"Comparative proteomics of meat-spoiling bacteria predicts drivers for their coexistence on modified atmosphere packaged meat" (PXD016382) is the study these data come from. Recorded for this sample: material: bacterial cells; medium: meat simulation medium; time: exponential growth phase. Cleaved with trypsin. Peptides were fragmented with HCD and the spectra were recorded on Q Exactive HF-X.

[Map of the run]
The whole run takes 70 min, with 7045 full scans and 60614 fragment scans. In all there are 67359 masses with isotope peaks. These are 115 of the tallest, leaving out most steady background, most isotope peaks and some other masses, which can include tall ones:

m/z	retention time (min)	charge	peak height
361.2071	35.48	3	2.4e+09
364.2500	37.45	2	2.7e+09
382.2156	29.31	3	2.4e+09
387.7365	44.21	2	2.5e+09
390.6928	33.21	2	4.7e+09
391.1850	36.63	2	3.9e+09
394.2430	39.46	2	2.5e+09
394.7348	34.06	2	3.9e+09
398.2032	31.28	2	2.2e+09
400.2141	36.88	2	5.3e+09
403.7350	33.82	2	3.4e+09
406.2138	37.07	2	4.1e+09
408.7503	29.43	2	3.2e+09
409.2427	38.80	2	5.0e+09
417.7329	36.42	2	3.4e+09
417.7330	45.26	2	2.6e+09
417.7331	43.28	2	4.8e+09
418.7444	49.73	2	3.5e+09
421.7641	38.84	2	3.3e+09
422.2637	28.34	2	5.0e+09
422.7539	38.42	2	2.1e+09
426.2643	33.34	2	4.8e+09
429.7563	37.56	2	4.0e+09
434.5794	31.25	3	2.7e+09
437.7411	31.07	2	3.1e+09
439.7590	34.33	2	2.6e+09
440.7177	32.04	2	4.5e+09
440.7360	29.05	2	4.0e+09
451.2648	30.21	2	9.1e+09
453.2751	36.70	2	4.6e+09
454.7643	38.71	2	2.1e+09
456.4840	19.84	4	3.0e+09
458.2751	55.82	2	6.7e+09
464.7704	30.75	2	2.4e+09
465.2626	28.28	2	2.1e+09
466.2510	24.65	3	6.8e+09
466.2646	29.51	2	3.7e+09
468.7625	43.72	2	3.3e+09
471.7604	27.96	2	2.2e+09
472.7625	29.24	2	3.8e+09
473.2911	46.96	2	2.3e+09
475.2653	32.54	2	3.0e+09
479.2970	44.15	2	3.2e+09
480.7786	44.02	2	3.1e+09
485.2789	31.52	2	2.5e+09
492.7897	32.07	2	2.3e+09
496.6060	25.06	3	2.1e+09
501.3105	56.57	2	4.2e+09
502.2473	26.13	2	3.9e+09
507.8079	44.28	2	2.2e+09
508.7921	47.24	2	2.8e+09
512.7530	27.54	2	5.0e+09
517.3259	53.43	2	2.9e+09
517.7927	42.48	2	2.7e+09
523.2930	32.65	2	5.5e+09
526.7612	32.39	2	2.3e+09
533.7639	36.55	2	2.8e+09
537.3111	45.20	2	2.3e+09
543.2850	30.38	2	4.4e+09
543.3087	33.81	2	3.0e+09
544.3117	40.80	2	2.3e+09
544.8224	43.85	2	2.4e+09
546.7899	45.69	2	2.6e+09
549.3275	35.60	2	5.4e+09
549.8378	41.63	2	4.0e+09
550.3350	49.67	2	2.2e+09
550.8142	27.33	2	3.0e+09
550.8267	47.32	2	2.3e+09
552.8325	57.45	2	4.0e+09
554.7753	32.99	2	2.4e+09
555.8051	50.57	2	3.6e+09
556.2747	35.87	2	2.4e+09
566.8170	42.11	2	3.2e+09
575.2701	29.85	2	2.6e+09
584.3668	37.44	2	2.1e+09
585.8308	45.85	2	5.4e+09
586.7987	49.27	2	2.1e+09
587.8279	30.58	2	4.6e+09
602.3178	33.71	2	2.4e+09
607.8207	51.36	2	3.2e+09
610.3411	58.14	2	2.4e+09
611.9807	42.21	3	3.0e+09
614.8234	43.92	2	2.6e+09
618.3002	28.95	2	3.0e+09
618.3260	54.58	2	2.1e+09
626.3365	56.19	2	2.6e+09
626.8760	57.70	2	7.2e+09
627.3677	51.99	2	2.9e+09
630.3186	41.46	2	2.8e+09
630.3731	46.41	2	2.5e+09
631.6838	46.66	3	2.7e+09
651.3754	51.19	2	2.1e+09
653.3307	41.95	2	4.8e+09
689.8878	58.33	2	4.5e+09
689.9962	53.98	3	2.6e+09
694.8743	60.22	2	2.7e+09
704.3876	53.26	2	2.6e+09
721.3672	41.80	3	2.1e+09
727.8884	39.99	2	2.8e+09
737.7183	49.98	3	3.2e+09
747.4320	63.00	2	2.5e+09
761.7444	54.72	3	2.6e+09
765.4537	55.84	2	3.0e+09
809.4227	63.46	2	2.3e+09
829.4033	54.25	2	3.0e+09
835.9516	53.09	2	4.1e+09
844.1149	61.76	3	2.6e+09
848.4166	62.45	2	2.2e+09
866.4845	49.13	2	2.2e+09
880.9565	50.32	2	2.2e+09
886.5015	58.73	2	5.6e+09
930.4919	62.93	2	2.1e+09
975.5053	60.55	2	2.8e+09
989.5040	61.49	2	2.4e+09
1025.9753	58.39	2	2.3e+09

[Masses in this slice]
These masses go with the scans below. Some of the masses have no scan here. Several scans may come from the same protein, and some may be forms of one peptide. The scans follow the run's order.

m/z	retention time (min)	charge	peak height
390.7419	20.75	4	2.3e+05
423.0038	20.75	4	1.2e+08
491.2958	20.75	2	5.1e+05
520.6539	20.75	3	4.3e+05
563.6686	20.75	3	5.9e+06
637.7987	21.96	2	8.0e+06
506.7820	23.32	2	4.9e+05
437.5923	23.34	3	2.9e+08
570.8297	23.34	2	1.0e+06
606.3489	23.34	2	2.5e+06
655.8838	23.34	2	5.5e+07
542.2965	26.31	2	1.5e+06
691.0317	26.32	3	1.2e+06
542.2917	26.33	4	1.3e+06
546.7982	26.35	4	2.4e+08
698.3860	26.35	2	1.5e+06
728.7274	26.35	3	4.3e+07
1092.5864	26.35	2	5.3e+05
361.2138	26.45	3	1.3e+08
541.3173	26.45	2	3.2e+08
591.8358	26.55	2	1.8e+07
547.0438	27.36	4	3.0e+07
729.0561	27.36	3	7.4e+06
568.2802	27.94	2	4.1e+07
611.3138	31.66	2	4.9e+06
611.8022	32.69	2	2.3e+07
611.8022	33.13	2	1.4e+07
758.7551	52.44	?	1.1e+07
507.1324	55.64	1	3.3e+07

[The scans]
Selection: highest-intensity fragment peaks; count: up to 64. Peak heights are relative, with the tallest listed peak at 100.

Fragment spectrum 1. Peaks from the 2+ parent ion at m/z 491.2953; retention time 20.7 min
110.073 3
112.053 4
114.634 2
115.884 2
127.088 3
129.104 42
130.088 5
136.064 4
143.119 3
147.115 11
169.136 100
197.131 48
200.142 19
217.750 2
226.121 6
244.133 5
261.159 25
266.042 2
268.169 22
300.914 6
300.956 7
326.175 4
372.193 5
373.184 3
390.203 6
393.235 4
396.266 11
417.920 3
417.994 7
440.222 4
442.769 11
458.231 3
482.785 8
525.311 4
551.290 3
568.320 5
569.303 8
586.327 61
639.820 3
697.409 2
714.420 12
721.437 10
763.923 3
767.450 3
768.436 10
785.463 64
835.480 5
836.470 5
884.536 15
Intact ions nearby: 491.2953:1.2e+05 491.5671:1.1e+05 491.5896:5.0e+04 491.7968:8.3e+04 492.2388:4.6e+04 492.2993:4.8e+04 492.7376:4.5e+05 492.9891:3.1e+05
Proposed peptide: PVAKPVENK
Confidence in the match: very strong
Close rivals: none in contention
From: Translation initiation factor IF-2 (infB, A0A9Q3SXT9)
Assigned peaks: 147.115 [y(1)]; 261.159 [y(2)]; 390.203 [y(3)]; 586.327 [y(5)]; 714.420 [y(6)]; 785.463 [y(7)]; 393.235 [y(7)(2+)]; 884.536 [y(8)]; 442.769 [y(8)(2+)]; 197.131 [b(2)]; 268.169 [b(3)]; 396.266 [b(4)]; 721.437 [b(7)]; 835.480 [b(8)]; 129.104 [y(1)-H2O]; 130.088 [y(1)-NH3]; 244.133 [y(2)-NH3]; 372.193 [y(3)-H2O]; 568.320 [y(5)-H2O]; 569.303 [y(5)-NH3]; 767.450 [y(7)-H2O]; 768.436 [y(7)-NH3]; 169.136 [a(2)]; 482.785 [precursor-NH3(2+)]; 200.142 [int. AK]; 326.175 [int. PVE]; 440.222 [int. PVEN]

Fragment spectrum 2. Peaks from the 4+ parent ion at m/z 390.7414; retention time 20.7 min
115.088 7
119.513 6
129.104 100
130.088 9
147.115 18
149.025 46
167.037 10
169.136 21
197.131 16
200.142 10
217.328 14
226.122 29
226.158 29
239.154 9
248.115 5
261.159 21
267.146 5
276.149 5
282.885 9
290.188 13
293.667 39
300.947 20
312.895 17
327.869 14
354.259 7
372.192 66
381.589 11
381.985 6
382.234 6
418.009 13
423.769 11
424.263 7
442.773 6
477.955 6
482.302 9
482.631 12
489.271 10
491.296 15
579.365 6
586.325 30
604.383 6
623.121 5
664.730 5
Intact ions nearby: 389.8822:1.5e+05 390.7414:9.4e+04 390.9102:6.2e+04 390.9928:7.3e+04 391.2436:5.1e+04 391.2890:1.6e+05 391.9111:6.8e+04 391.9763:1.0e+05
Against scan 1, the neutral mass is about 578.36 Da heavier. Recurring here: scan 1's y(1), y(2), y(5) and y(8)(2+).
Proposed peptide: PQKPKPVAKPVENK
Confidence in the match: very strong
Close rivals: none in contention
From: Translation initiation factor IF-2 (infB, A0A9Q3SXT9)
Assigned peaks: 147.115 [y(1)]; 261.159 [y(2)]; 489.271 [y(4)]; 586.325 [y(5)]; 293.667 [y(5)(2+)]; 442.773 [y(8)(2+)]; 491.296 [y(9)(2+)]; 327.869 [y(9)(3+)]; 226.122 [b(2)]; 579.365 [b(5)]; 290.188 [b(5)(2+)]; 423.769 [b(8)(2+)]; 129.104 [y(1)-H2O]; 130.088 [y(1)-NH3]; 372.192 [y(3)-H2O]

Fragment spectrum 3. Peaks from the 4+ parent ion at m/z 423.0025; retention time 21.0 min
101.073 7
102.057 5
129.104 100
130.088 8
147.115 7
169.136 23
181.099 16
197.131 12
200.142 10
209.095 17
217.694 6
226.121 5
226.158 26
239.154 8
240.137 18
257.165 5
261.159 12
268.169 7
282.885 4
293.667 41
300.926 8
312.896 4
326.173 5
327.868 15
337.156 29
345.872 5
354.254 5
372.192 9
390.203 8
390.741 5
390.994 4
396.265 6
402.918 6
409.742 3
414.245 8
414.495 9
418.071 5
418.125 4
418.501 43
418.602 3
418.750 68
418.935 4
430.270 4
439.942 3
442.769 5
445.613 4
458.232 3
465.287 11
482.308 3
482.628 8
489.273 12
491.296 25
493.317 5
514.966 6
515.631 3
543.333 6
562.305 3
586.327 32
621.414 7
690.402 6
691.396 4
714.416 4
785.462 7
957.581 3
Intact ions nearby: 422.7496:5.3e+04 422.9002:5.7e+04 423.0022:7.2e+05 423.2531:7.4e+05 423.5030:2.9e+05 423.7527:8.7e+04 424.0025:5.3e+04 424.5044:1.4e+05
Against scan 2, this peptide measures about 129.04 Da heavier. The two peak together, so the shorter may have broken off the longer in the ion source. Recurring here: that scan's y(1), y(2), y(4), y(5), y(5)(2+), y(8)(2+), y(9)(2+) and y(9)(3+).
Proposed peptide: EPQKPKPVAKPVENK
Confidence in the match: very strong
Close rivals: none in contention
From: Translation initiation factor IF-2 (infB, A0A9Q3SXT9)
Assigned peaks: 147.115 [y(1)]; 261.159 [y(2)]; 390.203 [y(3)]; 489.273 [y(4)]; 586.327 [y(5)]; 293.667 [y(5)(2+)]; 785.462 [y(7)]; 442.769 [y(8)(2+)]; 491.296 [y(9)(2+)]; 327.868 [y(9)(3+)]; 402.918 [y(11)(3+)]; 445.613 [y(12)(3+)]; 390.741 [y(14)(4+)]; 514.966 [b(14)(3+)]; 129.104 [y(1)-H2O]; 130.088 [y(1)-NH3]; 372.192 [y(3)-H2O]; 209.095 [b(2)-H2O]; 337.156 [b(3)-H2O]; 562.305 [b(5)-H2O]; 690.402 [b(6)-H2O]; 543.333 [b(10)-H2O(2+)]; 102.057 [a(1)]; 418.501 [precursor-H2O(4+)]; 418.750 [precursor-NH3(4+)]; 169.136 [int. PV-CO]; 197.131 [int. PV]; 200.142 [int. AK]; 226.121 [int. PQ]; 226.158 [int. KP]; 257.165 [int. QK]; 268.169 [int. PVA]; 326.173 [int. PVE]; 354.254 [int. KPK]; 396.265 [int. KPVA]; 493.317 [int. PKPVA]; 621.414 [int. PKPVAK]; 101.073 [Q immonium]; 390.994 [y(14)(4+) iso1]

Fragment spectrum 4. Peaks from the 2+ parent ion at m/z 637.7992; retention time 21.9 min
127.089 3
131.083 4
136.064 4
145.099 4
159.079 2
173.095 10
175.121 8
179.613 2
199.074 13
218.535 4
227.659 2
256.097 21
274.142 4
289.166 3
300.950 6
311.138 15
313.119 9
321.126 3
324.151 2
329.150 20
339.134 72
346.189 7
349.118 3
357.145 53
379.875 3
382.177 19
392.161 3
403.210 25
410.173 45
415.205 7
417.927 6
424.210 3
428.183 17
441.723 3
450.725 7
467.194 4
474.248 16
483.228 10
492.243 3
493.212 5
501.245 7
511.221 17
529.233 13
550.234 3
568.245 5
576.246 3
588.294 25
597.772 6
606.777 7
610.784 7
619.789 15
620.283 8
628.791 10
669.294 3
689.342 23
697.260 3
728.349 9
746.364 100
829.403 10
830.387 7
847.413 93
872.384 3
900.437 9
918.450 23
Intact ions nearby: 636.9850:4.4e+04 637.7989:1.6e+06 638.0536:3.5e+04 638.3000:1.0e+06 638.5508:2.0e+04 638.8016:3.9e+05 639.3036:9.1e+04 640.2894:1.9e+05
Proposed peptide: TN[Ammonia-loss]GTATGTNAGGNR
Confidence in the match: moderate
Close rivals: none in contention
From: Translation initiation factor IF-2 (infB, A0A9Q3SXT9), if the peptide is right
Assigned peaks: 175.121 [y(1)]; 289.166 [y(2)]; 346.189 [y(3)]; 403.210 [y(4)]; 474.248 [y(5)]; 588.294 [y(6)]; 689.342 [y(7)]; 746.364 [y(8)]; 847.413 [y(9)]; 424.210 [y(9)(2+)]; 918.450 [y(10)]; 199.074 [b(2)]; 256.097 [b(3)]; 357.145 [b(4)]; 428.183 [b(5)]; 529.233 [b(6)]; 872.384 [b(10)]; 728.349 [y(8)-H2O]; 829.403 [y(9)-H2O]; 830.387 [y(9)-NH3]; 415.205 [y(9)-H2O(2+)]; 900.437 [y(10)-H2O]; 450.725 [y(10)-H2O(2+)]; 501.245 [y(11)-H2O(2+)]; 339.134 [b(4)-H2O]; 410.173 [b(5)-H2O]; 511.221 [b(6)-H2O]; 568.245 [b(7)-H2O]; 669.294 [b(8)-H2O]; 329.150 [a(4)]; 628.791 [precursor-H2O(2+)]; 131.083 [int. GT-CO]; 145.099 [int. TA-CO]; 159.079 [int. GT]; 173.095 [int. TA]; 274.142 [int. TAT]

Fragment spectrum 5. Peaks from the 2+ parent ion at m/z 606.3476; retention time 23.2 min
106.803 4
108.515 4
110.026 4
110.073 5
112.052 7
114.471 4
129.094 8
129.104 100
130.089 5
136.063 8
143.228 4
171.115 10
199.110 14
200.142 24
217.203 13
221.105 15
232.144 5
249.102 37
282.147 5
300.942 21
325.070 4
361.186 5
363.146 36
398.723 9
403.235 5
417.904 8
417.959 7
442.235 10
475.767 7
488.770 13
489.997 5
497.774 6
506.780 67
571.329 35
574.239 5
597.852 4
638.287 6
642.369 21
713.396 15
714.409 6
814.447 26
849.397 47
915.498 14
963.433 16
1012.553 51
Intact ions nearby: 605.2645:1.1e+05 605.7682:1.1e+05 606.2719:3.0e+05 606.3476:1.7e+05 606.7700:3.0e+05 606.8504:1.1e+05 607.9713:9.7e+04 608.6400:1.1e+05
Proposed peptide: AKPTTAAPAAGAGK
Confidence in the match: very strong
Close rivals: none in contention
From: Translation initiation factor IF-2 (infB, A0A9Q3SXT9)
Assigned peaks: 403.235 [y(5)]; 571.329 [y(7)]; 642.369 [y(8)]; 713.396 [y(9)]; 814.447 [y(10)]; 915.498 [y(11)]; 1012.553 [y(12)]; 506.780 [y(12)(2+)]; 200.142 [b(2)]; 129.104 [y(1)-H2O]; 130.089 [y(1)-NH3]; 398.723 [y(10)-H2O(2+)]; 497.774 [y(12)-H2O(2+)]; 442.235 [int. PTTAA]

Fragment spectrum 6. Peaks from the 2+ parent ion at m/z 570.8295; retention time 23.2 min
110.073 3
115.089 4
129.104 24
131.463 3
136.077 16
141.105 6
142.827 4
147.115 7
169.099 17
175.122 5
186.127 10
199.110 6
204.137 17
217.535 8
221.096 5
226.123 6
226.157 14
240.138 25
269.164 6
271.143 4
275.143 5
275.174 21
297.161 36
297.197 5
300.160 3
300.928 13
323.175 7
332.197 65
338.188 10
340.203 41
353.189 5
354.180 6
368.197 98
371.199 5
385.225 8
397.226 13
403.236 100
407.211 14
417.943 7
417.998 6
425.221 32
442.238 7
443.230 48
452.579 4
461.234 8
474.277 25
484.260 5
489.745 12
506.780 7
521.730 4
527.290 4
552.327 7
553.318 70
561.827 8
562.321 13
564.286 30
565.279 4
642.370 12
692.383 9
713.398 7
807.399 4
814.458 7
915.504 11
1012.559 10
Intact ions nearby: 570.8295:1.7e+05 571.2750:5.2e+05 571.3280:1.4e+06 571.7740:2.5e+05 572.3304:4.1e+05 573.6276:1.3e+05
Relative to scan 5, the neutral mass is about 71.04 Da lighter. The two peak together, so the shorter may have broken off the longer in the ion source. Shared peaks include scan 5's y(5), y(8), y(9), y(10), y(11), y(12) and y(12)(2+).
Proposed peptide: KPTTAAPAAGAGK
Confidence in the match: very strong
Close rivals: none in contention
From: Translation initiation factor IF-2 (infB, A0A9Q3SXT9)
Assigned peaks: 147.115 [y(1)]; 204.137 [y(2)]; 275.174 [y(3)]; 332.197 [y(4)]; 403.236 [y(5)]; 474.277 [y(6)]; 642.370 [y(8)]; 713.398 [y(9)]; 814.458 [y(10)]; 915.504 [y(11)]; 1012.559 [y(12)]; 506.780 [y(12)(2+)]; 226.157 [b(2)]; 129.104 [y(1)-H2O]; 186.127 [y(2)-H2O]; 552.327 [b(6)-H2O]; 561.827 [precursor-H2O(2+)]; 562.321 [precursor-NH3(2+)]; 240.138 [int. AAP]; 271.143 [int. AAGA]; 297.161 [int. PAAG]; 300.160 [int. PTT]; 368.197 [int. PAAGA]; 371.199 [int. PTTA]; 425.221 [int. PAAGAG]; 442.238 [int. PTTAA]

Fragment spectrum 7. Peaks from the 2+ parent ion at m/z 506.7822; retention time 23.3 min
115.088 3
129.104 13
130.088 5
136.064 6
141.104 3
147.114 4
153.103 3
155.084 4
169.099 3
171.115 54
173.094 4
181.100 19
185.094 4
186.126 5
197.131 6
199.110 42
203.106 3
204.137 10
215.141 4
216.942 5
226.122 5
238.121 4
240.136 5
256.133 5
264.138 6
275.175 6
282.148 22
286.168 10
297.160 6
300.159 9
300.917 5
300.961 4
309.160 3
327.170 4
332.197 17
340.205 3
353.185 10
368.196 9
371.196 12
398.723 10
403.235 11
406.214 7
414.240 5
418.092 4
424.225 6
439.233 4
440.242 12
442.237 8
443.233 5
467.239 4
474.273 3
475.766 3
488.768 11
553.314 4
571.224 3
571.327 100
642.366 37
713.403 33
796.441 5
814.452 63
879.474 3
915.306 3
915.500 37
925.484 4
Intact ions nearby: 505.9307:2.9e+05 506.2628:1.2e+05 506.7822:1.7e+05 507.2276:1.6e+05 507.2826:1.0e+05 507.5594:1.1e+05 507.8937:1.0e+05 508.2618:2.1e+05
Relative to scan 6, the neutral mass is about 128.09 Da lighter. The peaks in common include scan 6's y(3), y(4), y(5), y(6), y(8), y(9), y(10) and y(11).
Proposed peptide: PTTAAPAAGAGK
Confidence in the match: very strong
Close rivals: none in contention
From: Translation initiation factor IF-2 (infB, A0A9Q3SXT9)
Assigned peaks: 147.114 [y(1)]; 204.137 [y(2)]; 275.175 [y(3)]; 332.197 [y(4)]; 403.235 [y(5)]; 474.273 [y(6)]; 571.327 [y(7)]; 286.168 [y(7)(2+)]; 642.366 [y(8)]; 713.403 [y(9)]; 814.452 [y(10)]; 915.500 [y(11)]; 199.110 [b(2)]; 300.159 [b(3)]; 371.196 [b(4)]; 442.237 [b(5)]; 129.104 [y(1)-H2O]; 130.088 [y(1)-NH3]; 186.126 [y(2)-H2O]; 796.441 [y(10)-H2O]; 398.723 [y(10)-H2O(2+)]; 181.100 [b(2)-H2O]; 282.148 [b(3)-H2O]; 353.185 [b(4)-H2O]; 424.225 [b(5)-H2O]; 171.115 [a(2)]; 414.240 [a(5)]; 141.104 [int. AP-CO]; 155.084 [int. TA-H2O]; 169.099 [int. AP]; 173.094 [int. TA]; 185.094 [int. TT-H2O]; 203.106 [int. TT]; 240.136 [int. AAP]; 297.160 [int. PAAG]; 368.196 [int. PAAGA]

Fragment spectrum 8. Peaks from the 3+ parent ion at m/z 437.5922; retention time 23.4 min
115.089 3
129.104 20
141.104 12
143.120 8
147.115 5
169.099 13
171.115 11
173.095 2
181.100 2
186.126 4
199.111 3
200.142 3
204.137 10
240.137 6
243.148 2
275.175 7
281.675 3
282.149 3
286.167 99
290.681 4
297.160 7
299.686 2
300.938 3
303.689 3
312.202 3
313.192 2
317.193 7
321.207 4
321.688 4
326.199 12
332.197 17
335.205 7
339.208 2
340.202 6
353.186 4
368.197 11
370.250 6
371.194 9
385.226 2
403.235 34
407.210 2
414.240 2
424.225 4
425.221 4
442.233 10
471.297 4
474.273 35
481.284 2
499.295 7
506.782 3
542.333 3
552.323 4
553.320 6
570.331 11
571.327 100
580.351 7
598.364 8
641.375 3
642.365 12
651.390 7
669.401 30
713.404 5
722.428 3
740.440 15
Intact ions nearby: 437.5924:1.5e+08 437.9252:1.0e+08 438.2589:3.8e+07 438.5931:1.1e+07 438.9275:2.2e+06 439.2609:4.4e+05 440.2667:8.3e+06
Against scan 5, the neutral mass is about 99.07 Da heavier. The two peak together, so the shorter may have broken off the longer in the ion source. Recurring here: scan 5's y(5), y(7), y(8), y(9) and y(12)(2+).
Proposed peptide: VAKPTTAAPAAGAGK
Confidence in the match: very strong
Close rivals: none in contention
From: Translation initiation factor IF-2 (infB, A0A9Q3SXT9)
Assigned peaks: 147.115 [y(1)]; 204.137 [y(2)]; 275.175 [y(3)]; 332.197 [y(4)]; 403.235 [y(5)]; 474.273 [y(6)]; 571.327 [y(7)]; 286.167 [y(7)(2+)]; 642.365 [y(8)]; 321.688 [y(8)(2+)]; 713.404 [y(9)]; 506.782 [y(12)(2+)]; 171.115 [b(2)]; 598.364 [b(6)]; 299.686 [b(6)(2+)]; 669.401 [b(7)]; 335.205 [b(7)(2+)]; 740.440 [b(8)]; 129.104 [y(1)-H2O]; 186.126 [y(2)-H2O]; 141.104 [b(3)-H2O(2+)]; 580.351 [b(6)-H2O]; 290.681 [b(6)-H2O(2+)]; 651.390 [b(7)-H2O]; 326.199 [b(7)-H2O(2+)]; 722.428 [b(8)-H2O]; 481.284 [b(11)-H2O(2+)]; 143.120 [a(2)]; 169.099 [int. AP]; 173.095 [int. TA]; 181.100 [int. PT-H2O]; 199.111 [int. PT]; 200.142 [int. AK]; 240.137 [int. AAP]; 297.160 [int. PAAG]; 368.197 [int. PAAGA]; 371.194 [int. PTTA]; 425.221 [int. PAAGAG]; 442.233 [int. PTTAA]

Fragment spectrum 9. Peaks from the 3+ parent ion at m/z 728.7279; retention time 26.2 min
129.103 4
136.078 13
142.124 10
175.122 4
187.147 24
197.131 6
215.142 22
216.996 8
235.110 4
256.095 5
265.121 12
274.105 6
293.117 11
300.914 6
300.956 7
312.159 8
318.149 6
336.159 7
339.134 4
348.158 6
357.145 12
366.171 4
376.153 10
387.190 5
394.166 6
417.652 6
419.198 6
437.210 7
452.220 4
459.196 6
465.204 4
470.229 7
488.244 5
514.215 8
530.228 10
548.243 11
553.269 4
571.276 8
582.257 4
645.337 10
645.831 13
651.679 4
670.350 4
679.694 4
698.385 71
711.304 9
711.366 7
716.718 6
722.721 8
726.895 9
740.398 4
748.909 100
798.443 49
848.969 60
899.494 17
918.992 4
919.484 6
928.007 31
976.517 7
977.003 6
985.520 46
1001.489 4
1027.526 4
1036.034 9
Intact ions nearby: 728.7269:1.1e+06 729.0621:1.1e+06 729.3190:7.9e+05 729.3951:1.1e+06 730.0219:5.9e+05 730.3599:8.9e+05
Proposed peptide: LTDGTTVTPNNTASRPSKPAR
Confidence in the match: strong
Close rivals: none in contention
From: Translation initiation factor IF-2 (infB, A0A9Q3SXT9)
Assigned peaks: 175.122 [y(1)]; 698.385 [y(13)(2+)]; 748.909 [y(14)(2+)]; 798.443 [y(15)(2+)]; 848.969 [y(16)(2+)]; 899.494 [y(17)(2+)]; 928.007 [y(18)(2+)]; 985.520 [y(19)(2+)]; 1036.034 [y(20)(2+)]; 215.142 [b(2)]; 387.190 [b(4)]; 488.244 [b(5)]; 740.398 [y(14)-NH3(2+)]; 918.992 [y(18)-H2O(2+)]; 919.484 [y(18)-NH3(2+)]; 976.517 [y(19)-H2O(2+)]; 977.003 [y(19)-NH3(2+)]; 1027.526 [y(20)-NH3(2+)]; 197.131 [b(2)-H2O]; 312.159 [b(3)-H2O]; 470.229 [b(5)-H2O]; 571.276 [b(6)-H2O]; 670.350 [b(7)-H2O]; 187.147 [a(2)]; 722.721 [precursor-H2O(3+)]; 256.095 [int. TDG-H2O]; 274.105 [int. TDG]

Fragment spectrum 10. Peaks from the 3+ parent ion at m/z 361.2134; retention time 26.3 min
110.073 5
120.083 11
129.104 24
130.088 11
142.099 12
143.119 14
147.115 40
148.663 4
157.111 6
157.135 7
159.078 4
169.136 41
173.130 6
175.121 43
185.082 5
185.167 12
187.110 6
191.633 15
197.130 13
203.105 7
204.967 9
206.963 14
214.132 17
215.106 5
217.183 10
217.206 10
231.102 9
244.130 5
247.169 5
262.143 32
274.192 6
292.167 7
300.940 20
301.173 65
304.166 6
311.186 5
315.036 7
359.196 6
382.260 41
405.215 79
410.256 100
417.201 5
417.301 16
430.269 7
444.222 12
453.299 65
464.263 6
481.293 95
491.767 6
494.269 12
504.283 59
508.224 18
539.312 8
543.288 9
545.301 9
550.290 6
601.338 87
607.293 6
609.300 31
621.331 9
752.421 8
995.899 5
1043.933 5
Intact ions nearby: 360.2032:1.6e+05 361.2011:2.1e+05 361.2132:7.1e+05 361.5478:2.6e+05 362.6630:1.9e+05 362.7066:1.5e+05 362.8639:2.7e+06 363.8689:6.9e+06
Proposed peptide: RGPVAPVTER
Confidence in the match: very strong
Close rivals: none in contention
From: Translation initiation factor IF-2 (infB, A0A9Q3SXT9)
Assigned peaks: 175.121 [y(1)]; 304.166 [y(2)]; 405.215 [y(3)]; 504.283 [y(4)]; 601.338 [y(5)]; 301.173 [y(5)(2+)]; 214.132 [b(2)]; 311.186 [b(3)]; 410.256 [b(4)]; 481.293 [b(5)]; 157.111 [y(1)-H2O]; 244.130 [y(4)-NH3(2+)]; 292.167 [y(5)-H2O(2+)]; 464.263 [b(5)-NH3]; 382.260 [a(4)]; 453.299 [a(5)]; 169.136 [int. PV-CO]; 197.130 [int. PV]; 203.105 [int. TE-CO]; 231.102 [int. TE]

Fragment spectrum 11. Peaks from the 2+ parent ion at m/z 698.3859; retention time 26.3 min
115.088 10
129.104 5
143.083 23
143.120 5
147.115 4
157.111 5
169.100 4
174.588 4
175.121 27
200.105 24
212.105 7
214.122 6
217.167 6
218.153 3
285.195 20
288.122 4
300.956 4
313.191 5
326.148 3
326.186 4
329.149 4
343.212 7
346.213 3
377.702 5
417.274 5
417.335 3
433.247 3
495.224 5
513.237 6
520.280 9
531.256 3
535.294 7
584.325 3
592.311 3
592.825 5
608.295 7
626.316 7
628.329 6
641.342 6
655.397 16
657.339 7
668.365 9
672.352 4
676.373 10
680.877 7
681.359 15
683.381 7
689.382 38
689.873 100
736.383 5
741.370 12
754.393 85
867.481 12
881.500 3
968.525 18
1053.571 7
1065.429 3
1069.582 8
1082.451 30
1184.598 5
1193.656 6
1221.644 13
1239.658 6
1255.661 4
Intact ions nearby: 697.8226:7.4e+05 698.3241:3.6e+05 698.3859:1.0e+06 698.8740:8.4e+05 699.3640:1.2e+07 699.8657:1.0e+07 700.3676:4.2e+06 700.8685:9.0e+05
Proposed peptide: PNNTASRPSKPAR
Confidence in the match: weak
Close rivals: none in contention
From: Translation initiation factor IF-2 (infB, A0A9Q3SXT9), if the peptide is right
Assigned peaks: 175.121 [y(1)]; 343.212 [y(3)]; 655.397 [y(6)]; 592.825 [y(11)(2+)]; 212.105 [b(2)]; 326.148 [b(3)]; 741.370 [b(7)]; 1221.644 [b(12)]; 157.111 [y(1)-H2O]; 326.186 [y(3)-NH3]; 881.500 [y(8)-NH3]; 584.325 [y(11)-NH3(2+)]; 641.342 [y(12)-NH3(2+)]; 1193.656 [a(12)]; 689.382 [precursor-H2O(2+)]; 689.873 [precursor-NH3(2+)]; 313.191 [int. PSK]

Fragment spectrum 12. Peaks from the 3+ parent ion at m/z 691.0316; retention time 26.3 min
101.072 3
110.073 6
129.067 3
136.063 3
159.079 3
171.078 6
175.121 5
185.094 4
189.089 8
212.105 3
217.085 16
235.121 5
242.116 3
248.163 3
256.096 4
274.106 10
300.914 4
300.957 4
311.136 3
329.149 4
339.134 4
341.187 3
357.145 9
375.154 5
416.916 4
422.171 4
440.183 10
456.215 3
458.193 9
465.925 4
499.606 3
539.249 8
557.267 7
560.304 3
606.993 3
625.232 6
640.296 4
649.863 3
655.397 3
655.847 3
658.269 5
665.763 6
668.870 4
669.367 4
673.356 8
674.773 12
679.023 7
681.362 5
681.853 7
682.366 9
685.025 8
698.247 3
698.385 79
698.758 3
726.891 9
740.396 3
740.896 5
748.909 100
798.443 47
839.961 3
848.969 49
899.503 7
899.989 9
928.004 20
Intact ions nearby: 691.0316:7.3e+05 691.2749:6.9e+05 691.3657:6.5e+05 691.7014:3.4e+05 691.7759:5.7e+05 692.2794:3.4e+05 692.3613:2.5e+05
Compared with scan 9, the neutral mass is about 113.09 Da lighter. The two peak together, so the shorter may have broken off the longer in the ion source. Recurring here: scan 9's y(1), y(13)(2+), y(14)(2+), y(15)(2+), y(16)(2+) and y(18)(2+). Moved by the same mass: scan 9's b(4) to 274.106 (b(3) here), b(5) to 375.154 (b(4) here).
Proposed peptide: TDGTTVTPNNTASRPSKPAR
Confidence in the match: strong
Close rivals: none in contention
From: Translation initiation factor IF-2 (infB, A0A9Q3SXT9)
Assigned peaks: 175.121 [y(1)]; 655.397 [y(6)]; 649.863 [y(12)(2+)]; 698.385 [y(13)(2+)]; 748.909 [y(14)(2+)]; 798.443 [y(15)(2+)]; 848.969 [y(16)(2+)]; 928.004 [y(18)(2+)]; 217.085 [b(2)]; 274.106 [b(3)]; 375.154 [b(4)]; 740.396 [y(14)-NH3(2+)]; 839.961 [y(16)-H2O(2+)]; 256.096 [b(3)-H2O]; 357.145 [b(4)-H2O]; 458.193 [b(5)-H2O]; 557.267 [b(6)-H2O]; 189.089 [a(2)]; 685.025 [precursor-H2O(3+)]; 159.079 [int. GT]; 185.094 [int. PS]; 212.105 [int. PN]; 740.896 [y(14)-NH3(2+) iso1]

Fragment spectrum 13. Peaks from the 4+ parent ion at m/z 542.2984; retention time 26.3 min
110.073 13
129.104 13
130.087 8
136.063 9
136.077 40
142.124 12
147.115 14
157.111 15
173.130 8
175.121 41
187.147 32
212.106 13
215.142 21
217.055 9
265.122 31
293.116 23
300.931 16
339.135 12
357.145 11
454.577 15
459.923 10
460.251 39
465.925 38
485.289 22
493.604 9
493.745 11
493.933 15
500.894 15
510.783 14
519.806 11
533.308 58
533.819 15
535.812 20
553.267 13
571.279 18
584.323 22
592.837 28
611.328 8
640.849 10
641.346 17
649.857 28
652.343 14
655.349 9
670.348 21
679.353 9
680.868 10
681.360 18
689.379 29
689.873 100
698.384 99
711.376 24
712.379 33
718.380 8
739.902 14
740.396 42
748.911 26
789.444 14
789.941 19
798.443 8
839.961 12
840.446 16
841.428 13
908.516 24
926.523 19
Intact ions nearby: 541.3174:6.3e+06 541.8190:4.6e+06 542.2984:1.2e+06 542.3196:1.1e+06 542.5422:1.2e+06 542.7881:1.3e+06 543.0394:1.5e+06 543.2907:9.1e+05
Proposed peptide: LTDGTT[Dehydrated]VTPNNTASRPSKPAR
Confidence in the match: very weak
Close rivals: none in contention
From: Translation initiation factor IF-2 (infB, A0A9Q3SXT9), if the peptide is right
Assigned peaks: 175.121 [y(1)]; 485.289 [y(9)(2+)]; 535.812 [y(10)(2+)]; 592.837 [y(11)(2+)]; 649.857 [y(12)(2+)]; 698.384 [y(13)(2+)]; 465.925 [y(13)(3+)]; 748.911 [y(14)(2+)]; 798.443 [y(15)(2+)]; 839.961 [y(16)(2+)]; 215.142 [b(2)]; 571.279 [b(6)]; 670.348 [b(7)]; 157.111 [y(1)-H2O]; 584.323 [y(11)-NH3(2+)]; 640.849 [y(12)-H2O(2+)]; 641.346 [y(12)-NH3(2+)]; 689.379 [y(13)-H2O(2+)]; 689.873 [y(13)-NH3(2+)]; 739.902 [y(14)-H2O(2+)]; 740.396 [y(14)-NH3(2+)]; 789.444 [y(15)-H2O(2+)]; 553.267 [b(6)-H2O]; 652.343 [b(7)-H2O]; 187.147 [a(2)]; 212.106 [int. PN]; 357.145 [int. DGTT[Dehydrated]]; 789.941 [y(15)-H2O(2+) iso1]

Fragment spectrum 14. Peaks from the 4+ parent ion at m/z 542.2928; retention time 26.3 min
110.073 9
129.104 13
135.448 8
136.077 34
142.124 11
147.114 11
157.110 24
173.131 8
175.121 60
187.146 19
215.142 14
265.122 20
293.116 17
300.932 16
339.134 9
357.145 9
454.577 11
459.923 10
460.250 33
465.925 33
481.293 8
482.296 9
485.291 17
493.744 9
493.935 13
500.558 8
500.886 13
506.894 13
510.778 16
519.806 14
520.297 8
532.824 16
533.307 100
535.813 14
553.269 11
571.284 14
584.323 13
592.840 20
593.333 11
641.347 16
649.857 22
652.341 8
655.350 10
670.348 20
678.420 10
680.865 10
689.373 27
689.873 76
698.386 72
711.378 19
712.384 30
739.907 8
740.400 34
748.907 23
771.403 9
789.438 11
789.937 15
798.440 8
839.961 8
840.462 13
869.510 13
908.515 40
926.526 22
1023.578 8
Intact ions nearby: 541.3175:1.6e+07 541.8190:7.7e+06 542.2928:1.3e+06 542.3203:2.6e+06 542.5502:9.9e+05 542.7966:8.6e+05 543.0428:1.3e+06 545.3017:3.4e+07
Compared with scan 9, this peptide measures about 18.02 Da lighter. The peaks in common include that scan's b(2), y(1), y(13)(2+), y(14)(2+) and y(15)(2+). Shifted by that mass, divided by the ion's charge: that scan's y(16)(2+) to 839.961.
Proposed peptide: LTDGTT[Dehydrated]VTPNNTASRPSKPAR
Confidence in the match: moderate
Close rivals: LTD[Dehydrated]GTTVTPNNTASRPSKPAR, very weak; LTDGT[Dehydrated]TVTPNNTASRPSKPAR, very weak
Localization is not certain.
From: Translation initiation factor IF-2 (infB, A0A9Q3SXT9)
Assigned peaks under the best match: 175.121 [y(1)]; 485.291 [y(9)(2+)]; 535.813 [y(10)(2+)]; 592.840 [y(11)(2+)]; 649.857 [y(12)(2+)]; 698.386 [y(13)(2+)]; 465.925 [y(13)(3+)]; 748.907 [y(14)(2+)]; 798.440 [y(15)(2+)]; 839.961 [y(16)(2+)]; 215.142 [b(2)]; 571.284 [b(6)]; 670.348 [b(7)]; 771.403 [b(8)]; 157.110 [y(1)-H2O]; 584.323 [y(11)-NH3(2+)]; 641.347 [y(12)-NH3(2+)]; 689.373 [y(13)-H2O(2+)]; 689.873 [y(13)-NH3(2+)]; 739.907 [y(14)-H2O(2+)]; 740.400 [y(14)-NH3(2+)]; 789.438 [y(15)-H2O(2+)]; 789.937 [y(15)-NH3(2+)]; 553.269 [b(6)-H2O]; 652.341 [b(7)-H2O]; 187.146 [a(2)]; 357.145 [int. DGTT[Dehydrated]]; 840.462 [y(16)(2+) iso1]

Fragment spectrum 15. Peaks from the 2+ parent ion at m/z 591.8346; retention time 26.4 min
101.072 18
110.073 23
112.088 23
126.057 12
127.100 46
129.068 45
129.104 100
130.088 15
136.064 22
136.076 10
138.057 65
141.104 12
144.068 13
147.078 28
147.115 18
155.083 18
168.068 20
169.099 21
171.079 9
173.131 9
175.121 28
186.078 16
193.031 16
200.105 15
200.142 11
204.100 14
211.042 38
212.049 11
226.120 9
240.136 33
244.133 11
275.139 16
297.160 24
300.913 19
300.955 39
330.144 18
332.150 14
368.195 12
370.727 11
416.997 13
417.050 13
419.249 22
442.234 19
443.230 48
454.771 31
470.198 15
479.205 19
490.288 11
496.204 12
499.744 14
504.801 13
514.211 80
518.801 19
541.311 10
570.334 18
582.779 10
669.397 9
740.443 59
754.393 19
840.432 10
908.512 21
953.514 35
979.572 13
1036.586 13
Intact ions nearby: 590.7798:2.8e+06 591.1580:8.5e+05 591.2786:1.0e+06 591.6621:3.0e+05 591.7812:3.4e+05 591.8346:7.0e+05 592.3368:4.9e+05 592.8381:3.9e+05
Against scan 8, this peptide measures about 128.10 Da lighter. Shared peaks include scan 8's b(7) and b(8). Moved by the same mass: that scan's y(3) to 147.078 (y(2) here), y(4) to 204.100 (y(3) here), y(5) to 275.139 (y(4) here), y(7) to 443.230 (y(6) here).
Proposed peptide: VAKPTTAAPAAGAG
Confidence in the match: moderate
Close rivals: none in contention
From: Translation initiation factor IF-2 (infB, A0A9Q3SXT9), if the peptide is right
Assigned peaks: 147.078 [y(2)]; 204.100 [y(3)]; 275.139 [y(4)]; 443.230 [y(6)]; 669.397 [b(7)]; 740.443 [b(8)]; 370.727 [b(8)(2+)]; 419.249 [b(9)(2+)]; 908.512 [b(10)]; 454.771 [b(10)(2+)]; 979.572 [b(11)]; 490.288 [b(11)(2+)]; 1036.586 [b(12)]; 518.801 [b(12)(2+)]; 129.068 [y(2)-H2O]; 200.105 [int. AAG]; 226.120 [int. TAA-H2O]; 240.136 [int. AAP]; 244.133 [int. TAA]; 297.160 [int. PAAG]; 368.195 [int. PAAGA]; 442.234 [int. PTTAA]

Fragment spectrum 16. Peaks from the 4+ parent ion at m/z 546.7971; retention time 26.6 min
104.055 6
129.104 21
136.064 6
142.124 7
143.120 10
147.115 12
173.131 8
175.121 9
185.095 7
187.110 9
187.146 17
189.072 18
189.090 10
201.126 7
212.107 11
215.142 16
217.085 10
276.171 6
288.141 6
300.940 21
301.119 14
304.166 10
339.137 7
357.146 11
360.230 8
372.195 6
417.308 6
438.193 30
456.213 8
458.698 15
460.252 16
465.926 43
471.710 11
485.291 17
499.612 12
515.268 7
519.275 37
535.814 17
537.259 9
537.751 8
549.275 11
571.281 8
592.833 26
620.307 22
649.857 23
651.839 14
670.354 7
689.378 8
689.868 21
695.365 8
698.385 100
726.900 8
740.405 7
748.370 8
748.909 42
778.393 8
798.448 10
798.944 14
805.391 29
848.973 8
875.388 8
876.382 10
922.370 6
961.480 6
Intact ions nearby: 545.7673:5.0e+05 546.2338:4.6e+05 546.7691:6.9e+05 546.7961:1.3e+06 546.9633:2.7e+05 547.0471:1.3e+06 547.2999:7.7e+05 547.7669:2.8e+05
The same neutral mass as scan 9, at another charge and at about the same time. Recurring here: that scan's b(2), y(1), y(13)(2+), y(14)(2+), y(15)(2+) and y(16)(2+).
Proposed peptide: LTDGTTVTPNNTASRPSKPAR
Confidence in the match: very strong
Close rivals: none in contention
From: Translation initiation factor IF-2 (infB, A0A9Q3SXT9)
Assigned peaks: 175.121 [y(1)]; 485.291 [y(9)(2+)]; 535.814 [y(10)(2+)]; 592.833 [y(11)(2+)]; 649.857 [y(12)(2+)]; 698.385 [y(13)(2+)]; 465.926 [y(13)(3+)]; 748.909 [y(14)(2+)]; 499.612 [y(14)(3+)]; 798.448 [y(15)(2+)]; 848.973 [y(16)(2+)]; 215.142 [b(2)]; 689.378 [y(13)-H2O(2+)]; 689.868 [y(13)-NH3(2+)]; 740.405 [y(14)-NH3(2+)]; 571.281 [b(6)-H2O]; 670.354 [b(7)-H2O]; 187.146 [a(2)]; 173.131 [int. TV-CO]; 185.095 [int. PS]; 189.090 [int. TD-CO]; 201.126 [int. TV]; 212.107 [int. PN]; 217.085 [int. TD]; 798.944 [y(15)(2+) iso1]

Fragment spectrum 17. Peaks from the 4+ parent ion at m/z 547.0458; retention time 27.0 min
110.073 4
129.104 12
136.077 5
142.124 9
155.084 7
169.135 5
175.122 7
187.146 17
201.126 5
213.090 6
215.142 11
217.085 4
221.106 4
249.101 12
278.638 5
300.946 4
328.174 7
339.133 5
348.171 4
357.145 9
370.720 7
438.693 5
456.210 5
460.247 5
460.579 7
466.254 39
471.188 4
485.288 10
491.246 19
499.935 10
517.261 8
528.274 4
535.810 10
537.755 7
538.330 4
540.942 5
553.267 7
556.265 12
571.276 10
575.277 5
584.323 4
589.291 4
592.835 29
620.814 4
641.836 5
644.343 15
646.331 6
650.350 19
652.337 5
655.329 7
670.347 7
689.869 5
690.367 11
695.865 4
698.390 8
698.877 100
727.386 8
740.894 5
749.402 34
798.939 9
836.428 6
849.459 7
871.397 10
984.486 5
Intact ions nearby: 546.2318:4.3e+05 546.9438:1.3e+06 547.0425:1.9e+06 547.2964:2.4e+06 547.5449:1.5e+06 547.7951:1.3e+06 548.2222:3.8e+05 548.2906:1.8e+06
Relative to scan 9, the neutral mass is about 0.99 Da heavier. Shared peaks include scan 9's b(2) and y(1). Shifted by that mass, divided by the ion's charge: that scan's y(13)(2+) to 698.877, y(14)(2+) to 749.402, y(15)(2+) to 798.939, y(16)(2+) to 849.459.
Proposed peptide: LTDGTTVTPN[Deamidated]NTASRPSKPAR
Confidence in the match: strong
Close rivals: none in contention
From: Translation initiation factor IF-2 (infB, A0A9Q3SXT9)
Assigned peaks: 175.122 [y(1)]; 485.288 [y(9)(2+)]; 535.810 [y(10)(2+)]; 592.835 [y(11)(2+)]; 650.350 [y(12)(2+)]; 698.877 [y(13)(2+)]; 466.254 [y(13)(3+)]; 749.402 [y(14)(2+)]; 499.935 [y(14)(3+)]; 798.939 [y(15)(2+)]; 849.459 [y(16)(2+)]; 215.142 [b(2)]; 589.291 [b(6)]; 584.323 [y(11)-NH3(2+)]; 641.836 [y(12)-NH3(2+)]; 689.869 [y(13)-H2O(2+)]; 690.367 [y(13)-NH3(2+)]; 740.894 [y(14)-NH3(2+)]; 571.276 [b(6)-H2O]; 670.347 [b(7)-H2O]; 187.146 [a(2)]; 201.126 [int. TV]; 213.090 [int. PN[Deamidated]]; 217.085 [int. TD]

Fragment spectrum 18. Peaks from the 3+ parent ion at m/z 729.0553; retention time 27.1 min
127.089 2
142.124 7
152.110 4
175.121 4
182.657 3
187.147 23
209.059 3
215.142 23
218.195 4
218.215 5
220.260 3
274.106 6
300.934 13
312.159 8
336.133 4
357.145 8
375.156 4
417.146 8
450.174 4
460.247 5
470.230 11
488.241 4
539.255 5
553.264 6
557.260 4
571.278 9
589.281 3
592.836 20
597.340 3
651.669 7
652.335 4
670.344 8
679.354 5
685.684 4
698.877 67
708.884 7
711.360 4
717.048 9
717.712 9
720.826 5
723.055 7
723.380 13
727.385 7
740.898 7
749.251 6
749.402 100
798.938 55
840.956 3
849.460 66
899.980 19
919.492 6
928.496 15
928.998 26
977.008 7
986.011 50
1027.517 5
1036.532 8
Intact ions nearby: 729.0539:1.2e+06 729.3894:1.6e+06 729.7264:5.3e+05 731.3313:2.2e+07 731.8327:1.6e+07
The same neutral mass as scan 17, at another charge and at about the same time. Recurring here: scan 17's b(2), y(1), y(11)(2+), y(13)(2+), y(14)(2+), y(15)(2+) and y(16)(2+).
Proposed peptide: LTDGTTVTPN[Deamidated]NTASRPSKPAR
Confidence in the match: strong
Close rivals: none in contention
From: Translation initiation factor IF-2 (infB, A0A9Q3SXT9)
Assigned peaks: 175.121 [y(1)]; 592.836 [y(11)(2+)]; 698.877 [y(13)(2+)]; 749.402 [y(14)(2+)]; 798.938 [y(15)(2+)]; 849.460 [y(16)(2+)]; 899.980 [y(17)(2+)]; 928.496 [y(18)(2+)]; 986.011 [y(19)(2+)]; 1036.532 [y(20)(2+)]; 215.142 [b(2)]; 488.241 [b(5)]; 919.492 [y(18)-H2O(2+)]; 977.008 [y(19)-H2O(2+)]; 312.159 [b(3)-H2O]; 470.230 [b(5)-H2O]; 571.278 [b(6)-H2O]; 670.344 [b(7)-H2O]; 187.147 [a(2)]; 460.247 [a(5)]; 723.055 [precursor-H2O(3+)]; 723.380 [precursor-NH3(3+)]; 274.106 [int. TDG]; 375.156 [int. TDGT]; 928.998 [y(18)(2+) iso1]

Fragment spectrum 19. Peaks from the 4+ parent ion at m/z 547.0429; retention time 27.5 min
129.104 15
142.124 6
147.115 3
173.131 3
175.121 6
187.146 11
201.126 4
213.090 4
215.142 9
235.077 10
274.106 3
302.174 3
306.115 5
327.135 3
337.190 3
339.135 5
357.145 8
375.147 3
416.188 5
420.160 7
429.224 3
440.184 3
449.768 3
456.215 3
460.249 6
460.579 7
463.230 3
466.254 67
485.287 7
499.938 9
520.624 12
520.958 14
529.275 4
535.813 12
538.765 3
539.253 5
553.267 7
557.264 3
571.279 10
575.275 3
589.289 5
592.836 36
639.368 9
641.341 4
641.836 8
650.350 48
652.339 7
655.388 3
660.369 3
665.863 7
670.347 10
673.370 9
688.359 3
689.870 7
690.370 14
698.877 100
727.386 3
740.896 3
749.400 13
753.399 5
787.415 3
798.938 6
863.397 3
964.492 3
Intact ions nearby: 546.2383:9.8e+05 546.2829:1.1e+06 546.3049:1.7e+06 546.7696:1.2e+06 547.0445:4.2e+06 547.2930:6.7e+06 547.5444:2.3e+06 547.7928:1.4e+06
Same neutral mass as scan 18, at another charge and at about the same time. Recurring here: scan 18's b(2), y(1), y(11)(2+), y(13)(2+), y(14)(2+) and y(15)(2+).
Proposed peptide: LTDGTTVTPN[Deamidated]NTASRPSKPAR
Confidence in the match: strong
Close rivals: none in contention
From: Translation initiation factor IF-2 (infB, A0A9Q3SXT9)
Assigned peaks: 175.121 [y(1)]; 449.768 [y(8)(2+)]; 485.287 [y(9)(2+)]; 535.813 [y(10)(2+)]; 592.836 [y(11)(2+)]; 650.350 [y(12)(2+)]; 698.877 [y(13)(2+)]; 466.254 [y(13)(3+)]; 749.400 [y(14)(2+)]; 499.938 [y(14)(3+)]; 798.938 [y(15)(2+)]; 215.142 [b(2)]; 589.289 [b(6)]; 688.359 [b(7)]; 641.341 [y(12)-H2O(2+)]; 641.836 [y(12)-NH3(2+)]; 689.870 [y(13)-H2O(2+)]; 690.370 [y(13)-NH3(2+)]; 571.279 [b(6)-H2O]; 670.347 [b(7)-H2O]; 187.146 [a(2)]; 302.174 [a(3)]; 660.369 [a(7)]; 173.131 [int. TV-CO]; 201.126 [int. TV]; 213.090 [int. PN[Deamidated]]; 274.106 [int. TDG]; 327.135 [int. PN[Deamidated]N]

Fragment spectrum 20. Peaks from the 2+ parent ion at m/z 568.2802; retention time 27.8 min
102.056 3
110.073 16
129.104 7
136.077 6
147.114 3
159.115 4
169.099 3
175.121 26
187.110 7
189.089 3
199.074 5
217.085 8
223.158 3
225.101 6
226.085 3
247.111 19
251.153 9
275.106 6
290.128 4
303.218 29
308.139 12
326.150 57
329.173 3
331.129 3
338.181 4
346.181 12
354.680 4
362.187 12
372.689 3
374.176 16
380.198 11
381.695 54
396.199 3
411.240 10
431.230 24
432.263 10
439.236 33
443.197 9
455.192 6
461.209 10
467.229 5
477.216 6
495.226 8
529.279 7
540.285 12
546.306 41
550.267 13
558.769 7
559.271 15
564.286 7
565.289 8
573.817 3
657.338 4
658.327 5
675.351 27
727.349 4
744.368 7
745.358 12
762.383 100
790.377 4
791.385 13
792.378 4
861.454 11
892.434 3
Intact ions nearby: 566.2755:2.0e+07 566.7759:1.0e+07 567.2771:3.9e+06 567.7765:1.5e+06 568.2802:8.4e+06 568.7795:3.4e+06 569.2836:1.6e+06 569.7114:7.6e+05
Proposed peptide: [Gln->pyro-Glu]-QYVSENEKR
Confidence in the match: very strong
Close rivals: none in contention
From: Translation initiation factor IF-2 (infB, A0A9Q3SXT9)
Assigned peaks: 175.121 [y(1)]; 303.218 [y(2)]; 432.263 [y(3)]; 546.306 [y(4)]; 675.351 [y(5)]; 338.181 [y(5)(2+)]; 762.383 [y(6)]; 381.695 [y(6)(2+)]; 861.454 [y(7)]; 431.230 [y(7)(2+)]; 275.106 [b(2)]; 374.176 [b(3)]; 461.209 [b(4)]; 529.279 [y(4)-NH3]; 657.338 [y(5)-H2O]; 658.327 [y(5)-NH3]; 329.173 [y(5)-H2O(2+)]; 744.368 [y(6)-H2O]; 745.358 [y(6)-NH3]; 372.689 [y(6)-H2O(2+)]; 443.197 [b(4)-H2O]; 247.111 [a(2)]; 346.181 [a(3)]; 559.271 [precursor-H2O(2+)]; 159.115 [int. VS-CO]; 169.099 [int. VS-H2O]; 187.110 [int. VS]; 189.089 [int. SE-CO]; 199.074 [int. SE-H2O]; 217.085 [int. SE]; 331.129 [int. SEN]; 102.056 [E immonium]; 136.077 [Y immonium]

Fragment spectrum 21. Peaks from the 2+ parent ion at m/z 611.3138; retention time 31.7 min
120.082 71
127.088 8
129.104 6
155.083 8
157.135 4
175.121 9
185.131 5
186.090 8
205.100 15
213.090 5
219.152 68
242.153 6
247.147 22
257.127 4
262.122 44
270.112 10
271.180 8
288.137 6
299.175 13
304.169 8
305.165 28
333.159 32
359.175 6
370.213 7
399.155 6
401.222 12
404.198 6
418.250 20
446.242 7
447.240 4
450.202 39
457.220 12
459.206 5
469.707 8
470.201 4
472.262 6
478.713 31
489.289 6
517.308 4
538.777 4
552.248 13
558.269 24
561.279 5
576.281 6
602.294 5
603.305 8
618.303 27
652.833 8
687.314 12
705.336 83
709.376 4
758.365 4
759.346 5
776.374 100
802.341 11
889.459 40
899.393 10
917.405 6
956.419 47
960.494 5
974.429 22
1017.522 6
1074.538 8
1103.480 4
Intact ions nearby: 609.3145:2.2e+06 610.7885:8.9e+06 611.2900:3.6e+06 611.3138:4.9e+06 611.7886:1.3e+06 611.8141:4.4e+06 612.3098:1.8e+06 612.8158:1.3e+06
Proposed peptide: FGGALASGNNSAR
Confidence in the match: strong
Close rivals: none in contention
From: Translation initiation factor IF-2 (infB, A0A9Q3SXT9)
Assigned peaks: 175.121 [y(1)]; 447.240 [y(4)]; 561.279 [y(5)]; 618.303 [y(6)]; 705.336 [y(7)]; 776.374 [y(8)]; 889.459 [y(9)]; 960.494 [y(10)]; 1017.522 [y(11)]; 1074.538 [y(12)]; 205.100 [b(2)]; 262.122 [b(3)]; 333.159 [b(4)]; 446.242 [b(5)]; 758.365 [y(8)-H2O]; 759.346 [y(8)-NH3]; 305.165 [a(4)]; 418.250 [a(5)]; 157.135 [int. AL-CO]; 185.131 [int. AL]; 186.090 [int. GGA]; 242.153 [int. GAL]; 299.175 [int. GGAL]; 120.082 [F immonium]

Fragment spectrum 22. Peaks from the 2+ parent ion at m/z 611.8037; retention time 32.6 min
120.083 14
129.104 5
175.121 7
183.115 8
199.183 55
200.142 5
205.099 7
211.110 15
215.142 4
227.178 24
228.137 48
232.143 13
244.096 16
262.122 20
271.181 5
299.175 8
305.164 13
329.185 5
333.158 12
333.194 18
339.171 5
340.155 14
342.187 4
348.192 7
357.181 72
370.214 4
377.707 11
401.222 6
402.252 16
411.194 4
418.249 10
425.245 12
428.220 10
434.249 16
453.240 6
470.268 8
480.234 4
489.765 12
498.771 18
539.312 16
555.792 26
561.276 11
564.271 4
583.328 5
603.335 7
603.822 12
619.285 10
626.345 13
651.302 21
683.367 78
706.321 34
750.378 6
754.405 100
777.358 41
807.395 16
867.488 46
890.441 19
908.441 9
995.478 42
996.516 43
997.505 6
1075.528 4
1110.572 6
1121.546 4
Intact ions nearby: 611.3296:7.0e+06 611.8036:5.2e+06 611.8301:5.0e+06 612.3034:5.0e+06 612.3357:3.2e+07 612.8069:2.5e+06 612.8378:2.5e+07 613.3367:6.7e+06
Against scan 21, the neutral mass is about 0.98 Da heavier. Recurring here: scan 21's b(2), b(3), b(4) and y(1). Shifted by that mass: scan 21's y(6) to 619.285, y(7) to 706.321, y(8) to 777.358, y(9) to 890.441, y(12) to 1075.528.
Proposed peptide: FGGALASGNN[Deamidated]SAR
Confidence in the match: moderate
Close rivals: FGGALASGN[Deamidated]NSAR, very weak
Localization is not certain.
From: Translation initiation factor IF-2 (infB, A0A9Q3SXT9)
Assigned peaks under the best match: 175.121 [y(1)]; 333.194 [y(3)]; 619.285 [y(6)]; 706.321 [y(7)]; 777.358 [y(8)]; 890.441 [y(9)]; 1075.528 [y(12)]; 205.099 [b(2)]; 262.122 [b(3)]; 333.158 [b(4)]; 305.164 [a(4)]; 120.083 [F immonium]

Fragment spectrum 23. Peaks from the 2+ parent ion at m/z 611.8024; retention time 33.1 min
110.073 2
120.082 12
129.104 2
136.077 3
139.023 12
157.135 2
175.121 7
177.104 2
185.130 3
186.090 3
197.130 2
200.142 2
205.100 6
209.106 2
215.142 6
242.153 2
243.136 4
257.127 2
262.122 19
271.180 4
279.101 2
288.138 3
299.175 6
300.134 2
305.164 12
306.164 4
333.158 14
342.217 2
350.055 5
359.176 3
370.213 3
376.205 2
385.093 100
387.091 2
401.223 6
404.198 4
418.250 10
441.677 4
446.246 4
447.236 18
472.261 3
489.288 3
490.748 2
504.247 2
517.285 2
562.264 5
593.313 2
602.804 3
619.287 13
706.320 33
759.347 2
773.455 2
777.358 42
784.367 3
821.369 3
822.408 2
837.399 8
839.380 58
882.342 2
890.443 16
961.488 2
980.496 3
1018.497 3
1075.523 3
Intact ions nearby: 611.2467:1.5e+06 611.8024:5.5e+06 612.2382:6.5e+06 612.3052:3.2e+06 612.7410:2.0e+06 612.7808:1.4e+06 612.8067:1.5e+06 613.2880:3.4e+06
Relative to scan 21, the neutral mass is about 0.98 Da heavier. The peaks in common include that scan's b(2), b(3), b(4), b(5), y(1) and y(4). Moved by the same mass: that scan's y(5) to 562.264, y(6) to 619.287, y(7) to 706.320, y(8) to 777.358, y(9) to 890.443.
Proposed peptide: FGGALASGN[Deamidated]NSAR
Confidence in the match: very strong
Close rivals: none in contention
From: Translation initiation factor IF-2 (infB, A0A9Q3SXT9)
Assigned peaks: 175.121 [y(1)]; 447.236 [y(4)]; 562.264 [y(5)]; 619.287 [y(6)]; 706.320 [y(7)]; 777.358 [y(8)]; 890.443 [y(9)]; 961.488 [y(10)]; 1018.497 [y(11)]; 1075.523 [y(12)]; 205.100 [b(2)]; 262.122 [b(3)]; 333.158 [b(4)]; 446.246 [b(5)]; 517.285 [b(6)]; 759.347 [y(8)-H2O]; 177.104 [a(2)]; 305.164 [a(4)]; 418.250 [a(5)]; 489.288 [a(6)]; 186.090 [int. GGA]; 242.153 [int. GAL]; 299.175 [int. GGAL]; 120.082 [F immonium]

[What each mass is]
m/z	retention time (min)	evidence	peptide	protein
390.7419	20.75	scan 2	PQKPKPVAKPVENK	infB
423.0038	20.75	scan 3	EPQKPKPVAKPVENK	infB
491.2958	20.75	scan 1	PVAKPVENK	infB
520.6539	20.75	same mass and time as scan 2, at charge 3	PQKPKPVAKPVENK	infB
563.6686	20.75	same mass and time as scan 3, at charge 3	EPQKPKPVAKPVENK	infB
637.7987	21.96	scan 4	TN[Ammonia-loss]GTATGTNAGGNR (uncertain)	infB, if the peptide is right
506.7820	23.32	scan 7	PTTAAPAAGAGK	infB
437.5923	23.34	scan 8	VAKPTTAAPAAGAGK	infB
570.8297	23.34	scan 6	KPTTAAPAAGAGK	infB
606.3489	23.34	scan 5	AKPTTAAPAAGAGK	infB
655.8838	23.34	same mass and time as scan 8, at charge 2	VAKPTTAAPAAGAGK	infB
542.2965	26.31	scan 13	LTDGTT[Dehydrated]VTPNNTASRPSKPAR (only a guess)	infB, if the peptide is right
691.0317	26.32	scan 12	TDGTTVTPNNTASRPSKPAR	infB
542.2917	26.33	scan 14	LTDGTT[Dehydrated]VTPNNTASRPSKPAR (site uncertain)	infB
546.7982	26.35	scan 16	LTDGTTVTPNNTASRPSKPAR	infB
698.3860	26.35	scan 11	PNNTASRPSKPAR (uncertain)	infB, if the peptide is right
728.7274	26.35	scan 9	LTDGTTVTPNNTASRPSKPAR	infB
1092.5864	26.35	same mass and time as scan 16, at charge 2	LTDGTTVTPNNTASRPSKPAR	infB
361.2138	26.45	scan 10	RGPVAPVTER	infB
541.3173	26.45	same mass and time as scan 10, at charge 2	RGPVAPVTER	infB
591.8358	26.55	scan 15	VAKPTTAAPAAGAG (uncertain)	infB, if the peptide is right
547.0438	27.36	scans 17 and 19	LTDGTTVTPN[Deamidated]NTASRPSKPAR	infB
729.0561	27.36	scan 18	LTDGTTVTPN[Deamidated]NTASRPSKPAR	infB
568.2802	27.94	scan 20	[Gln->pyro-Glu]-QYVSENEKR	infB
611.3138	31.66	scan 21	FGGALASGNNSAR	infB
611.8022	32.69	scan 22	FGGALASGNN[Deamidated]SAR (site uncertain)	infB
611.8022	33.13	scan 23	FGGALASGN[Deamidated]NSAR	infB
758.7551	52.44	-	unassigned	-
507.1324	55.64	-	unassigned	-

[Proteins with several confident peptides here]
- Scans 1, 2, 3, 5, 6, 7, 8, 9, 10, 12, 14, 16, 17, 18, 19, 20, 21, 22 and 23: 12 peptides of Translation initiation factor IF-2 (infB, A0A9Q3SXT9). These scans cover residues 36-56, 138-146, 155-169, 175-202 and 237-246 of its 836 residues. Scans 4, 11, 13 and 15 may belong here too.